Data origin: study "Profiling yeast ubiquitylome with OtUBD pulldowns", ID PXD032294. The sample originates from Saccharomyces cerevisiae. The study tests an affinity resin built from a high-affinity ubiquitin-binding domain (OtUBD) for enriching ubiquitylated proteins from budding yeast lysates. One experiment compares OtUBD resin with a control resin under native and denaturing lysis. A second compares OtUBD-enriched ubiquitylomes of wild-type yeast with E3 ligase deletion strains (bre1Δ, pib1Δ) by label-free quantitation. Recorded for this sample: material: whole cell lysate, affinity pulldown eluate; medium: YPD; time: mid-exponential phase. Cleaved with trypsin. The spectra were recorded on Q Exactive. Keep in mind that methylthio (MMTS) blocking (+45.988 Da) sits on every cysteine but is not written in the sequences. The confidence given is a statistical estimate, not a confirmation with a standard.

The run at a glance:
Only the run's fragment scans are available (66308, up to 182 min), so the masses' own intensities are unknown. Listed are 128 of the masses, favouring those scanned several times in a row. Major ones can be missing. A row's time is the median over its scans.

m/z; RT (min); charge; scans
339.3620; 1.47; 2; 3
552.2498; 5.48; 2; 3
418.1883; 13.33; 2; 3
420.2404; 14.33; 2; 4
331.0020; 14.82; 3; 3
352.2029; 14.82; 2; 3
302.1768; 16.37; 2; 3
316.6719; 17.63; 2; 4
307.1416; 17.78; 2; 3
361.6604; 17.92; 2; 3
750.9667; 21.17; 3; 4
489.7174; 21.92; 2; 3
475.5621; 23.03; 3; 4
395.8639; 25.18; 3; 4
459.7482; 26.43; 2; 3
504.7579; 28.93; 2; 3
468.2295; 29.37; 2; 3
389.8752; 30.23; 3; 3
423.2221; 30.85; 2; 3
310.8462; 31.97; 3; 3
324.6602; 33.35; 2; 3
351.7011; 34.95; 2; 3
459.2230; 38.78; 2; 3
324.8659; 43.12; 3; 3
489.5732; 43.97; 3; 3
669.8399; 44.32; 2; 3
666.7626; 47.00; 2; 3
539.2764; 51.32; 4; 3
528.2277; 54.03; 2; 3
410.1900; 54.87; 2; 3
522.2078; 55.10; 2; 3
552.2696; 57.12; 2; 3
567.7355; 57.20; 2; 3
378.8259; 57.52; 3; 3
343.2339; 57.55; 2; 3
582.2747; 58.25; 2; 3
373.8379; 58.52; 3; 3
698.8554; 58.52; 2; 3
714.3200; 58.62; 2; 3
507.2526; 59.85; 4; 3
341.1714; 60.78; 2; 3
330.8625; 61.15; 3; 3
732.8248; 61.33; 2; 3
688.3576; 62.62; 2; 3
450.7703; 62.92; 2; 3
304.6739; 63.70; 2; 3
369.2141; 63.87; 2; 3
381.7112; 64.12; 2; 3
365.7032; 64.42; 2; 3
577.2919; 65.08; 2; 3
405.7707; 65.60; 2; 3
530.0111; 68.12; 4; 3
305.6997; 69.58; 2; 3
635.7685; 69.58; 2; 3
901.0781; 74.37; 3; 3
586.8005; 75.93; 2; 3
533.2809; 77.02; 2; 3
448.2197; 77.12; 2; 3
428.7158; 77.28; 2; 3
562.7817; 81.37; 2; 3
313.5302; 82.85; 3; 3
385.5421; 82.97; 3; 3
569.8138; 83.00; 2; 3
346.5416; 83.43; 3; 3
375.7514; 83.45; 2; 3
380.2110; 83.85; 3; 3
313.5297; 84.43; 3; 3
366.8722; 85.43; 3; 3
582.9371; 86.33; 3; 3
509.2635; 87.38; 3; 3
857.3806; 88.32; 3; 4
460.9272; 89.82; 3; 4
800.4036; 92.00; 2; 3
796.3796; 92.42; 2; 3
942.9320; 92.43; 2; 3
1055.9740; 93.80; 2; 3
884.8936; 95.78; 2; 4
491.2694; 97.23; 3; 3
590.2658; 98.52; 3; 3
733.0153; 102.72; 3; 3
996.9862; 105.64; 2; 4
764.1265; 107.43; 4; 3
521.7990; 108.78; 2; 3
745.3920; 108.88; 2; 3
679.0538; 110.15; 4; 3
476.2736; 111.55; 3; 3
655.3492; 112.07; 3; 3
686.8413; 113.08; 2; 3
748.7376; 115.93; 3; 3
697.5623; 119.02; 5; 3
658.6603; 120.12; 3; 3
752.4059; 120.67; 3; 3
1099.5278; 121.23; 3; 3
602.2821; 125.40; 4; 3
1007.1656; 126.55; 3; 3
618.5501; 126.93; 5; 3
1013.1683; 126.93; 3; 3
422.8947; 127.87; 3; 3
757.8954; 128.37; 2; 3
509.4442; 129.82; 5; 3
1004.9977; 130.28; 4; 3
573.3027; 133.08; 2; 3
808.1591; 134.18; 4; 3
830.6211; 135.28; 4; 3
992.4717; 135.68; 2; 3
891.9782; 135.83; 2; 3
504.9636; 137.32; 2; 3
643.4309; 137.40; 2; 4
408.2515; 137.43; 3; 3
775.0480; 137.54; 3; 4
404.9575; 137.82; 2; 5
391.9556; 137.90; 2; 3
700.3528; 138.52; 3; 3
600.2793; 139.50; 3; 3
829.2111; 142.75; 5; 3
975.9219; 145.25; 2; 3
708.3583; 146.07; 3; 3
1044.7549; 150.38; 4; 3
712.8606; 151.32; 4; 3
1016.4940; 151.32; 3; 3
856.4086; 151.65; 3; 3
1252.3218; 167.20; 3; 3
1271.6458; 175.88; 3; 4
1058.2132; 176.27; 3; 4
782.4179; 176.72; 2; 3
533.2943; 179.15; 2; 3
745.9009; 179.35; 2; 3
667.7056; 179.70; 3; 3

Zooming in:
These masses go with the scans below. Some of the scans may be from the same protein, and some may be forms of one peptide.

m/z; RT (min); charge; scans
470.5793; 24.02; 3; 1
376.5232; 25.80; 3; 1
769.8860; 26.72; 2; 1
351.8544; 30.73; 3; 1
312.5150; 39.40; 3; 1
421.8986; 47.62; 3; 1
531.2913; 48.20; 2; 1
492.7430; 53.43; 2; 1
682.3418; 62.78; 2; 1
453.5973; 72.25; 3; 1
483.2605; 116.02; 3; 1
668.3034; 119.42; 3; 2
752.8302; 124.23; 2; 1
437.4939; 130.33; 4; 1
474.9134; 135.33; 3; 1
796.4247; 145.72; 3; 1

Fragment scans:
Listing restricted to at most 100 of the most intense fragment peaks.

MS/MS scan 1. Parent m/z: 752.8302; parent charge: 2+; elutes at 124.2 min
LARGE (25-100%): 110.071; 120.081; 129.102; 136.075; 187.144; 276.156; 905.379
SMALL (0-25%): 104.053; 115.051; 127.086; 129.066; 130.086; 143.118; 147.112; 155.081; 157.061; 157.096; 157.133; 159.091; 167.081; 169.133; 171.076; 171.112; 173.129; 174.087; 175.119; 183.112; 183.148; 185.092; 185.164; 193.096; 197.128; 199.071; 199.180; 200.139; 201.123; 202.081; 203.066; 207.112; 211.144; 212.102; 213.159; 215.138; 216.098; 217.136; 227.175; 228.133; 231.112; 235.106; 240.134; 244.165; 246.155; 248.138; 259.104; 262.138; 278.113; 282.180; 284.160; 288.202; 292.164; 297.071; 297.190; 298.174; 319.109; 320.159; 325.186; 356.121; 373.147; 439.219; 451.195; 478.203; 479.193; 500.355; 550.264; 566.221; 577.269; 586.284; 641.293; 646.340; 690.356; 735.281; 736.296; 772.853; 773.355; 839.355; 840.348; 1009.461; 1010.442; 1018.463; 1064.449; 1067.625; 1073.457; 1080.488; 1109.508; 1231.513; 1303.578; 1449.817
Interpreted peaks: imm. F 120.081 | imm. Y 136.075 | a(2) 174.087 | b(2) 202.081 | a(3) 231.112 | b(3) 259.104 | y(2) 276.156 | b(4)-NH3 356.121 | b(4) 373.147 | y(3) 439.219 | y(4) 586.284 | y(5) 735.281 | y(7) 905.379 | y(8) 1018.463 | y(11) 1303.578
Leading candidate: NSGNNLGICFYKE, near certain

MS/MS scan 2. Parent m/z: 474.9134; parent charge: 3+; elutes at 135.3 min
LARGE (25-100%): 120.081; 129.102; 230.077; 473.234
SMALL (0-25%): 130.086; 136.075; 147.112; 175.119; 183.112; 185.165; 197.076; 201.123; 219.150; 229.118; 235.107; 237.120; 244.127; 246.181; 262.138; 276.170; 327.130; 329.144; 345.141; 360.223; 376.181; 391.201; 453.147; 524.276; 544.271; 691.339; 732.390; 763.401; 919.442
Interpreted peaks: imm. F 120.081 | y(1)-H2O 129.102 | y(1)-NH3 130.086 | y(1) 147.112 | a(2) 201.123 | b(2) 229.118 | ND internal 230.077 | y(4)^2+ 237.120 | y(2)-H2O 244.127 | y(2) 262.138 | FK internal 276.170 | PND internal 327.130 | b(3) 376.181 | y(4) 473.234 | b(9)^2+ 524.276 | y(5) 544.271 | y(6) 691.339 | b(6) 732.390 | y(8) 919.442
Leading candidate: LDFKDLFAPNDK, near certain

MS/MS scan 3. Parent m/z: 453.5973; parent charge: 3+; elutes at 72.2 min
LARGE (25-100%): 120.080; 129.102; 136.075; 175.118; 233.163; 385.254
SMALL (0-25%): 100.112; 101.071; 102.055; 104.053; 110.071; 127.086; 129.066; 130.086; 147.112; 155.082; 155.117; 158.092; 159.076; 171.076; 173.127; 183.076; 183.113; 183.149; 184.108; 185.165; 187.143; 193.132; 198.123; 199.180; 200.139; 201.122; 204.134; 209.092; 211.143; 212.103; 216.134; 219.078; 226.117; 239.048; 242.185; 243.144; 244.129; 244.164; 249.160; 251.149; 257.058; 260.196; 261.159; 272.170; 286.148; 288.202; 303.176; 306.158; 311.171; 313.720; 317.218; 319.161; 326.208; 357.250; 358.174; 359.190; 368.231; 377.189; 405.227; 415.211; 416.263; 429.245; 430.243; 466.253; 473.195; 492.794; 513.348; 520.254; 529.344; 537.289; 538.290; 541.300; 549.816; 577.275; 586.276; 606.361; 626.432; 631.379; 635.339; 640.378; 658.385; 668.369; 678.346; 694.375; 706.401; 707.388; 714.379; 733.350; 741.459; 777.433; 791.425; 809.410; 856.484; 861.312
Interpreted peaks: imm. F 120.080 | y(1)-NH3 158.092 | y(1) 175.118 | y(3)^2+ 193.132 | a(2) 233.163 | b(4)-H2O^2+ 243.144 | b(2) 261.159 | y(2) 288.202 | y(5)^2+ 313.720 | b(3)-NH3 358.174 | y(3)-NH3 368.231 | y(3) 385.254 | b(7)-NH3^2+ 415.211 | NKDD internal 473.195 | y(8)^2+ 492.794 | y(4) 513.348 | y(9)-NH3^2+ 541.300 | y(9)^2+ 549.816 | y(10)^2+ 606.361 | y(5) 626.432 | b(6) 733.350 | y(6) 741.459 | y(7) 856.484
Leading candidate: FLNKDDLKPIR, near certain

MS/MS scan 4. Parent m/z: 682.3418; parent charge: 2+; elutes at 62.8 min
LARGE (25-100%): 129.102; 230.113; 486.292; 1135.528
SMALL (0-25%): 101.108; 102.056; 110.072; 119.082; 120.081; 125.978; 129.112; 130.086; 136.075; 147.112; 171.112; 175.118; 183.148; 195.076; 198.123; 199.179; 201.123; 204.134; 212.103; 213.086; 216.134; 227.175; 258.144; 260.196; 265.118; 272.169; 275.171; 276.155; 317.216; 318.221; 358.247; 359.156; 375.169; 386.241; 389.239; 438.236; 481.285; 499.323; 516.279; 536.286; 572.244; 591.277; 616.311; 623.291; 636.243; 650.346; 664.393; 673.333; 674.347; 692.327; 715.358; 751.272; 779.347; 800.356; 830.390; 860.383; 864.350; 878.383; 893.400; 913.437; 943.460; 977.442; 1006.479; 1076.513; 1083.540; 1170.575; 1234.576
Interpreted peaks: imm. K 101.108 | a(1) 102.056 | y(1)-H2O 129.102 | y(1)-NH3 130.086 | imm. Y 136.075 | y(1) 147.112 | y(2)-H2O 258.144 | a(2) 265.118 | y(2) 276.155 | y(3) 389.239 | y(4) 486.292 | b(4)-H2O 516.279 | y(9)^2+ 536.286 | precursor-H2O^2+ 673.333 | y(6) 715.358 | y(7) 830.390 | b(7)-H2O 860.383 | b(7) 878.383 | y(8) 943.460
Leading candidate: EYKIDNDPIEK, near certain

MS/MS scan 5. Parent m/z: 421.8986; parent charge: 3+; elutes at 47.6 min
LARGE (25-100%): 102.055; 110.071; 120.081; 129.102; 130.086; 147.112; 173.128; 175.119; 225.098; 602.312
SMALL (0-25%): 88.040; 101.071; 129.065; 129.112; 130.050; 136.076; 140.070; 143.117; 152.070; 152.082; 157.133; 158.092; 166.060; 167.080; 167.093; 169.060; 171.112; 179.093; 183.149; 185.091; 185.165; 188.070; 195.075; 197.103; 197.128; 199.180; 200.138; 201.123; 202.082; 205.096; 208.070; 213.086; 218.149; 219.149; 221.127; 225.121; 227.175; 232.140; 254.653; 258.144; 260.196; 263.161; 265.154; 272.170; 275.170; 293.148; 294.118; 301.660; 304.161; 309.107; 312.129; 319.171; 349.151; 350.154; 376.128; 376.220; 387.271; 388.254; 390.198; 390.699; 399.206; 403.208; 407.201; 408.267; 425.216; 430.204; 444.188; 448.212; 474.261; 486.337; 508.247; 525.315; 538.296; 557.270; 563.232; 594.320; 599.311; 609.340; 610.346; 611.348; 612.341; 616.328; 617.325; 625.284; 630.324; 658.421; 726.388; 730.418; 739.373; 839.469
Interpreted peaks: imm. H 110.071 | y(1)-H2O 129.102 | y(1)-NH3 130.086 | y(1) 147.112 | a(2) 197.103 | y(2)-H2O 200.138 | y(2)-NH3 201.123 | y(2) 218.149 | b(2) 225.098 | y(3)-NH3 258.144 | y(5)^2+ 263.161 | y(3) 275.170 | b(3)-H2O 294.118 | b(3) 312.129 | y(4) 388.254 | b(4)-H2O 407.201 | b(4) 425.216 | b(8)-NH3^2+ 430.204 | y(5) 525.315 | b(5) 538.296 | y(6) 612.341 | y(7) 726.388 | b(7) 739.373 | y(8) 839.469
Leading candidate: SHSLINSHIGAK, near certain

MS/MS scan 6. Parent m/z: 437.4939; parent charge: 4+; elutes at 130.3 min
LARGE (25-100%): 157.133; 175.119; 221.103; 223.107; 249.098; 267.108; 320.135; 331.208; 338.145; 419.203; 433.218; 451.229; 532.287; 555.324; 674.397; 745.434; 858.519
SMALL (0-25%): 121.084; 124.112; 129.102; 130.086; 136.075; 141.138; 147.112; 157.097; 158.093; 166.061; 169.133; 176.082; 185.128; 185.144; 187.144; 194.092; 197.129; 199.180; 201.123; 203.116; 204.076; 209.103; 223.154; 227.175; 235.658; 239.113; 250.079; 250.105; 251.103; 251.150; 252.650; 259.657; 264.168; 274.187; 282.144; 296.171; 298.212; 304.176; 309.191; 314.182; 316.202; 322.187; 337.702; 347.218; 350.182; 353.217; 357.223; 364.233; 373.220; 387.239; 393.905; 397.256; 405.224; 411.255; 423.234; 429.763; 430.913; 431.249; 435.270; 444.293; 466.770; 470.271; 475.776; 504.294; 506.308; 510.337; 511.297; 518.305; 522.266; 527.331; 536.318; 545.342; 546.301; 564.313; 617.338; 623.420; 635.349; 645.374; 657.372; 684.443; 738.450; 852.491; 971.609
Interpreted peaks: y(1)-H2O 129.102 | y(1)-NH3 130.086 | imm. Y 136.075 | y(1) 147.112 | b(2) 304.176 | b(5)-H2O^2+ 314.182 | y(3) 397.256 | b(3) 419.203 | a(4) 504.294 | y(4) 510.337 | b(4) 532.287 | y(5) 623.420 | b(5) 645.374 | y(6) 738.450 | y(7) 852.491
Leading candidate: FRDIISYNDIIHLK, very likely

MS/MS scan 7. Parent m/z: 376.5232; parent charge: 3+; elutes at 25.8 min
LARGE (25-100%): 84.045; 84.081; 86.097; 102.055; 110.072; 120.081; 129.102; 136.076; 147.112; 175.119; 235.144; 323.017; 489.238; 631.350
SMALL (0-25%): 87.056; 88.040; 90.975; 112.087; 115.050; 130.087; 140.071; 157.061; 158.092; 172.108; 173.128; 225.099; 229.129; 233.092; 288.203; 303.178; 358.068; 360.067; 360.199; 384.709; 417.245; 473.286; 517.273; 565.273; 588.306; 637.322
Interpreted peaks: imm. L/I 86.097 | imm. N 87.056 | imm. H 110.072 | imm. R-NH3 112.087 | y(1)-NH3 158.092 | y(1) 175.119 | y(2)-NH3 229.129 | y(3) 360.199 | y(7)^2+ 384.709 | y(4) 473.286 | y(6) 631.350
Leading candidate: SNSAHSALNAR, near certain

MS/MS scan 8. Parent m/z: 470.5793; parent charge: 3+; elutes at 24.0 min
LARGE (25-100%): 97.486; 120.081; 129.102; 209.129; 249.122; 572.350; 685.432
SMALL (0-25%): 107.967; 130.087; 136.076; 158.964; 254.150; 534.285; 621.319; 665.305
Interpreted peaks: y(1)-H2O 129.102 | y(1)-NH3 130.087 | y(5) 534.285 | y(6) 621.319
Leading candidate: KTSSLGNTSSTQAK, toss-up

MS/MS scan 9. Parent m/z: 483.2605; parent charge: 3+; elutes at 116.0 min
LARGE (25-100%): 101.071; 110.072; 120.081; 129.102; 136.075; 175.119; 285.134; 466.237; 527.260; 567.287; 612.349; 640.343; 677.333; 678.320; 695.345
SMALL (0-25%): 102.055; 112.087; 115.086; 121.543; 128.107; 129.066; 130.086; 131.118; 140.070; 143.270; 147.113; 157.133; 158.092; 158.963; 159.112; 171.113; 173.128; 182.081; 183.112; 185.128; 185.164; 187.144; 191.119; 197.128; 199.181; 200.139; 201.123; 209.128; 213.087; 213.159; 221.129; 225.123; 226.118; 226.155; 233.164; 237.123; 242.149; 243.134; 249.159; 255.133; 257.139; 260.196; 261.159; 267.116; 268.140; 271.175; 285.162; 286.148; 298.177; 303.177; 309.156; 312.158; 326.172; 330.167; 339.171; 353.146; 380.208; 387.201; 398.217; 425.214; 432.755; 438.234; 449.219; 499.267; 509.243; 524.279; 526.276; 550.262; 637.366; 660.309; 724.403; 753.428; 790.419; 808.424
Interpreted peaks: imm. Q 101.071 | imm. E 102.055 | imm. H 110.072 | imm. R-NH3 112.087 | imm. F 120.081 | imm. Y 136.075 | y(1)-NH3 158.092 | y(1) 175.119 | LE-H2O internal 225.123 | FL-CO internal 233.164 | LQ internal 242.149 | LE internal 243.134 | a(2) 257.139 | FL internal 261.159 | b(2) 285.134 | y(2)-NH3 286.148 | y(2) 303.177 | y(5)-H2O^2+ 339.171 | b(3)-H2O 380.208 | b(3) 398.217 | y(3) 466.237 | a(4) 499.267 | b(4) 527.260 | y(4)-NH3 550.262 | y(4) 567.287 | a(5) 612.349 | b(5) 640.343 | y(5)-H2O 677.333 | y(5)-NH3 678.320 | y(5) 695.345 | b(6) 753.428 | y(6)-H2O 790.419 | y(6) 808.424
Leading candidate: HFLEILQTYQR, near certain

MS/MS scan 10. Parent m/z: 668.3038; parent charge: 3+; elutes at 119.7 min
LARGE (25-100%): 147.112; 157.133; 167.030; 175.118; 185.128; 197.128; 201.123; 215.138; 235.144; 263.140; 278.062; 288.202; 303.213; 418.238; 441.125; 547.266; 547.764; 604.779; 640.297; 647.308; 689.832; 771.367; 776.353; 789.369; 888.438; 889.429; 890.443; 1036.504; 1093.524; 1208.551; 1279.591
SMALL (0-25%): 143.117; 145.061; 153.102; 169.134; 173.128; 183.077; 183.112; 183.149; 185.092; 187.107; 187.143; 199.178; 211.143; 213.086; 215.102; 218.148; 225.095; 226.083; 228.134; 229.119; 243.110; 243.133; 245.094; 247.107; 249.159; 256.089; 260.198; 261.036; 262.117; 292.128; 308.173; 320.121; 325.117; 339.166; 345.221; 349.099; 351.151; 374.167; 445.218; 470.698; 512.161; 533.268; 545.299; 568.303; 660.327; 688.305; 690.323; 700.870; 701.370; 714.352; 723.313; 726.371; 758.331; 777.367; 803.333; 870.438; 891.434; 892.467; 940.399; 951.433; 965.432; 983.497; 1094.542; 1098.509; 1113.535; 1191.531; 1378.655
Interpreted peaks: y(1) 147.112 | a(2) 157.133 | b(2) 185.128 | LE-CO internal 215.138 | YV-CO internal 235.144 | LE internal 243.133 | YV internal 263.140 | CQ internal 278.062 | QY internal 292.128 | y(2) 303.213 | N(deam)GF internal 320.121 | ACQ internal 349.099 | y(3) 418.238 | CQY internal 441.125 | y(7)^2+ 445.218 | ACQY internal 512.161 | y(4) 533.268 | y(9)^2+ 547.266 | y(9)^2+ isotope 547.764 | y(10)^2+ 604.779 | y(11)^2+ 640.297 | y(5) 647.308 | y(12)^2+ 689.832 | y(13)^2+ 771.367 | y(6) 776.353 | y(7) 889.429 | y(8) 1036.504 | y(9) 1093.524 | y(10)-NH3 1191.531 | y(10) 1208.551 | y(11) 1279.591 | y(12) 1378.655
Leading candidate: LACQYVAN(deam)GFLENDDRK, near certain

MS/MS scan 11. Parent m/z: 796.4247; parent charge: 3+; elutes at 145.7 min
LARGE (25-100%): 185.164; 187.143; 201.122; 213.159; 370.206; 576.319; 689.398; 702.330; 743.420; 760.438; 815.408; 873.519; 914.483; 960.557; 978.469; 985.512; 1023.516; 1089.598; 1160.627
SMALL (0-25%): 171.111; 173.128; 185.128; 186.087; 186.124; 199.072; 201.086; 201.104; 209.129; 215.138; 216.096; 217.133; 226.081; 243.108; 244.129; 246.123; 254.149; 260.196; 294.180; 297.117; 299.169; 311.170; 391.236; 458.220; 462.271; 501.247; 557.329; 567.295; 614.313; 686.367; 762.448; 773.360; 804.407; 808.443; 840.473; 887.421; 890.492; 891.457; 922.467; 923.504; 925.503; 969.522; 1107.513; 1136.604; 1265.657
Interpreted peaks: VA internal 171.111 | SI-CO internal 173.128 | IA internal 185.128 | a(2) 185.164 | AN internal 186.087 | AE internal 201.086 | SI internal 201.122 | b(2) 213.159 | NQ internal 243.108 | DK internal 244.129 | y(2) 260.196 | AIN internal 299.169 | AINA internal 370.206 | y(3) 391.236 | y(4) 462.271 | b(5) 557.329 | y(5) 576.319 | b(11)^2+ 614.313 | b(6) 686.367 | y(6) 689.398 | y(7)-NH3 743.420 | y(7) 760.438 | b(7) 815.408 | y(8) 873.519 | b(8) 914.483 | y(9) 960.557 | b(9) 985.512 | y(10) 1089.598 | y(11) 1160.627
Leading candidate: VIDKTEEVANQAESIAINAMIK, near certain

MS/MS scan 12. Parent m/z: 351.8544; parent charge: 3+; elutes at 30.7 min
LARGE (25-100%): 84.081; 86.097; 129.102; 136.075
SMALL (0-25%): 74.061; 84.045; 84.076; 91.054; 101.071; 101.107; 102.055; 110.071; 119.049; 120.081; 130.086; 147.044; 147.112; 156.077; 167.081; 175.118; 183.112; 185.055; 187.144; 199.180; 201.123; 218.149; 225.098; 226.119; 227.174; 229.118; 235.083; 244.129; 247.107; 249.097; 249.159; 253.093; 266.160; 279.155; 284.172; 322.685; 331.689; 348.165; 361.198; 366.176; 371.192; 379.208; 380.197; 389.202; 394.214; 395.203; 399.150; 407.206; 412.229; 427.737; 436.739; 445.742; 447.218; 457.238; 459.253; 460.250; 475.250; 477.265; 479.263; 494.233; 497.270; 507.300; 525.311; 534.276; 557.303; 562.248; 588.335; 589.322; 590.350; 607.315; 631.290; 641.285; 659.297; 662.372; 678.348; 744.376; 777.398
Interpreted peaks: y(1)^2+ 74.061 | imm. Q-NH3 84.045 | imm. K-NH3 84.081 | imm. L/I 86.097 | imm. Q 101.071 | imm. K 101.107 | imm. H 110.071 | y(1)-H2O 129.102 | y(1)-NH3 130.086 | imm. Y 136.075 | y(1) 147.112 | ID-CO internal 201.123 | DH-CO internal 225.098 | ID internal 229.118 | a(2) 249.159 | DH internal 253.093 | y(2)-H2O 266.160 | y(2) 284.172 | y(5)^2+ 331.689 | IDH internal 366.176 | HLQ internal 379.208 | y(6)-H2O^2+ 380.197 | y(6)^2+ 389.202 | y(3)-NH3 395.203 | y(3) 412.229 | y(7)-H2O^2+ 436.739 | y(7)^2+ 445.742 | IDHL internal 479.263 | DHLQ internal 494.233 | y(4)-H2O 507.300 | y(4) 525.311 | y(5) 662.372 | y(6) 777.398
Leading candidate: YIDHLQHK, near certain

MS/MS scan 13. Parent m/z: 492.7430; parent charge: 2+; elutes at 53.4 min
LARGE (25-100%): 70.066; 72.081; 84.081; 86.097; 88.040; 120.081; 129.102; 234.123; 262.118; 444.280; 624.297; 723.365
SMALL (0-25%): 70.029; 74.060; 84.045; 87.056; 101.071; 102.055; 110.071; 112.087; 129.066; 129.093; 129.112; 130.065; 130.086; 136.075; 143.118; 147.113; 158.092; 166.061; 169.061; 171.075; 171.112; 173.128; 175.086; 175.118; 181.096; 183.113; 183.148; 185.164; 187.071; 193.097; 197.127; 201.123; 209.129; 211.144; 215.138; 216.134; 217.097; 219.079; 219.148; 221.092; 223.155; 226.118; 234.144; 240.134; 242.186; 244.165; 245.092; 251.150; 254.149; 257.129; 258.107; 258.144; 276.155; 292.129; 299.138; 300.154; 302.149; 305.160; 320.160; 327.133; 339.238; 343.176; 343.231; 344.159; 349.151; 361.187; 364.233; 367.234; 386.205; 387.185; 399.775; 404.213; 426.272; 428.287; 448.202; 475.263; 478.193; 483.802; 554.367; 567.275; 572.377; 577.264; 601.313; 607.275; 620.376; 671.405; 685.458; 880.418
Interpreted peaks: imm. V 72.081 | imm. E-H2O 84.045 | imm. K-NH3 84.081 | a(1) 87.056 | imm. Q 101.071 | imm. E 102.055 | imm. F 120.081 | y(1)-H2O 129.102 | y(1)-NH3 130.086 | imm. Y 136.075 | y(1) 147.113 | GY-CO internal 193.097 | GY internal 221.092 | a(2) 234.123 | b(2)-NH3 245.092 | QE internal 258.107 | y(2)-H2O 258.144 | b(2) 262.118 | y(2) 276.155 | YQ internal 292.129 | VGY internal 320.160 | b(3)-H2O 343.176 | b(3)-NH3 344.159 | GYQ internal 349.151 | b(3) 361.187 | y(3)-H2O 386.205 | y(3)-NH3 387.185 | y(3) 404.213 | GYQE internal 478.193 | y(4) 567.275 | y(5)-NH3 607.275 | y(5) 624.297 | y(6) 723.365
Leading candidate: NFVGYQEK, near certain
Probable second peptide in the scan: EGIIKPISK/2 at m/z 492.81, with b(2) 187.071 | y(2) 234.144 | b(3) 300.154 | y(4) 444.280 | y(5) 572.377 | y(6) 685.458

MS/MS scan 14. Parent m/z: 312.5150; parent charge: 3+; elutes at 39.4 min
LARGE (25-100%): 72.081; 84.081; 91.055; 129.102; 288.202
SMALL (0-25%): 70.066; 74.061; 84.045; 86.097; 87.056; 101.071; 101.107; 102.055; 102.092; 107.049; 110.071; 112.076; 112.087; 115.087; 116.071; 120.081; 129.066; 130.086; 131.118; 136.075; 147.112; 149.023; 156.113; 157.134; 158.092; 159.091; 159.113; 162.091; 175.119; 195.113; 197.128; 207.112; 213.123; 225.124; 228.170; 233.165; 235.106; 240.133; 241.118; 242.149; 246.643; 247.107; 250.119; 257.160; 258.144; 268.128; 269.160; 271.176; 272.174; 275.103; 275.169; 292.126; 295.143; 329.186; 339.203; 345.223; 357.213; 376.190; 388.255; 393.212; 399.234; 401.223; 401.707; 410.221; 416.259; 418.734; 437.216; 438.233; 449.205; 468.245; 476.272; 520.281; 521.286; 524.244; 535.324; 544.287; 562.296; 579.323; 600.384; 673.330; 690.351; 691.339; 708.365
Interpreted peaks: imm. V 72.081 | imm. E-H2O 84.045 | imm. K-NH3 84.081 | imm. L/I 86.097 | imm. Q 101.071 | imm. K 101.107 | imm. E 102.055 | imm. R-NH3 112.087 | imm. Y 136.075 | y(1)-NH3 158.092 | y(1) 175.119 | b(2) 228.170 | KE-H2O internal 240.133 | QL internal 242.149 | KE internal 258.144 | y(2)-NH3 271.176 | y(2) 288.202 | YQ internal 292.126 | b(3)-H2O 339.203 | b(3) 357.213 | y(3)-NH3 399.234 | y(6)-NH3^2+ 410.221 | y(3) 416.259 | y(6)^2+ 418.734 | y(4)-NH3 562.296 | y(4) 579.323 | y(5)-H2O 690.351 | y(5)-NH3 691.339 | y(5) 708.365
Leading candidate: VKEYQLR, near certain

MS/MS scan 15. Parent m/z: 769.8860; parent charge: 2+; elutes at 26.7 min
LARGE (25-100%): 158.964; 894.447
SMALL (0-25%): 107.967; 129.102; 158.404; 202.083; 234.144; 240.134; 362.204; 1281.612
Interpreted peaks: y(1)-H2O 129.102 | y(2) 234.144 | b(2)-H2O 240.134 | y(4) 362.204 | y(10) 894.447 | y(14) 1281.612
Leading candidate: KENSSVTGTTATAGSK, very likely

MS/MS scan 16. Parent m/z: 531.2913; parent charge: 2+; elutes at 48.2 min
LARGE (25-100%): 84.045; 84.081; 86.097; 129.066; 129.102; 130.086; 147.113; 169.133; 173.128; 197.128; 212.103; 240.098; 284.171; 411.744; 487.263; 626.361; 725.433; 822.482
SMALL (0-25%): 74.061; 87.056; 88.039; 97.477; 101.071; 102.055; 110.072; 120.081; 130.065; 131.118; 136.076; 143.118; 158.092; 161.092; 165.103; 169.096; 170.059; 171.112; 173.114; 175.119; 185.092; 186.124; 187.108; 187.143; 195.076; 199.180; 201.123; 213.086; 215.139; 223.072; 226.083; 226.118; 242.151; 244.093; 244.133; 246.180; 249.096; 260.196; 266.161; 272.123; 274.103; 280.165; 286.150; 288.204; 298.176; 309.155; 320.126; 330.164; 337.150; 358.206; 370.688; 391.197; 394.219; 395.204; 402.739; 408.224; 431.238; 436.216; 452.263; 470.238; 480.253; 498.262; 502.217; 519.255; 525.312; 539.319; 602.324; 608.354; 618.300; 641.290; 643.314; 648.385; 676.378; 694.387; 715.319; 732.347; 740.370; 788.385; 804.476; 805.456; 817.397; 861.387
Interpreted peaks: imm. T 74.061 | a(1) 84.045 | imm. K-NH3 84.081 | imm. L/I 86.097 | imm. Q 101.071 | imm. H 110.072 | y(1)-H2O 129.102 | y(1)-NH3 130.086 | y(1) 147.113 | PV-CO internal 169.133 | VT-CO internal 173.128 | TL-CO internal 187.143 | PV internal 197.128 | VT internal 201.123 | a(2) 212.103 | TL internal 215.139 | b(2)-NH3 223.072 | QP internal 226.118 | b(2) 240.098 | LQ internal 242.151 | y(2)-H2O 266.161 | PVT-H2O internal 280.165 | y(2) 284.171 | PVT internal 298.176 | a(3) 309.155 | b(3)-NH3 320.126 | b(3) 337.150 | y(3)-H2O 394.219 | y(3)-NH3 395.204 | y(7)-H2O^2+ 402.739 | a(4) 408.224 | y(7)^2+ 411.744 | b(4) 436.216 | TLQH internal 480.253 | b(5)-H2O 519.255 | y(4) 525.312 | PVTLQ internal 539.319 | y(5)-H2O 608.354 | y(5) 626.361 | PVTLQH internal 676.378 | y(6) 725.433 | y(7)-H2O 804.476 | y(7)-NH3 805.456 | y(7) 822.482
Leading candidate: (pyro)-QQPVTLQHK, near certain

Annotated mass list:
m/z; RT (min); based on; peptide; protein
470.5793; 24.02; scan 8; KTSSLGNTSSTQAK (uncertain); SEG1, if the peptide is right
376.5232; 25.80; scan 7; SNSAHSALNAR; SEG1
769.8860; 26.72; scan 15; KENSSVTGTTATAGSK; NUP170
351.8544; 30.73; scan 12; YIDHLQHK; NUP170
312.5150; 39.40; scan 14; VKEYQLR; RPL11A (or a close relative)
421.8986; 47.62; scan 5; SHSLINSHIGAK; BBC1
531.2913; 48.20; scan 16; (pyro)-QQPVTLQHK; NUP170
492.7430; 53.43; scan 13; NFVGYQEK; SIN3
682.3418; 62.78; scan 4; EYKIDNDPIEK; NUP170
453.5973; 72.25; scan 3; FLNKDDLKPIR; TLG2
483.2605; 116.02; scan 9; HFLEILQTYQR; SIN3
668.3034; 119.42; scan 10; LACQYVAN(deam)GFLENDDRK; NUP170
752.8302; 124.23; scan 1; NSGNNLGICFYKE; NUP170
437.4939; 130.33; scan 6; FRDIISYNDIIHLK; NUP170
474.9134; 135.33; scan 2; LDFKDLFAPNDK; NUP170
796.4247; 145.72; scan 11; VIDKTEEVANQAESIAINAMIK; NUP170

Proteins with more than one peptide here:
- Scans 1, 2, 4, 6, 10, 11, 12, 15 and 16: 9 peptides of Nucleoporin NUP170 (NUP170, P38181). These scans cover residues 107-114, 548-563, 567-575, 877-898, 947-958, 1079-1095, 1462-1486 and 1490-1502 of its 1502 residues.
- Scans 9 and 13: 2 peptides of Transcriptional regulatory protein SIN3 (SIN3, P22579). These scans cover residues 431-441 and 722-729 of its 1536 residues.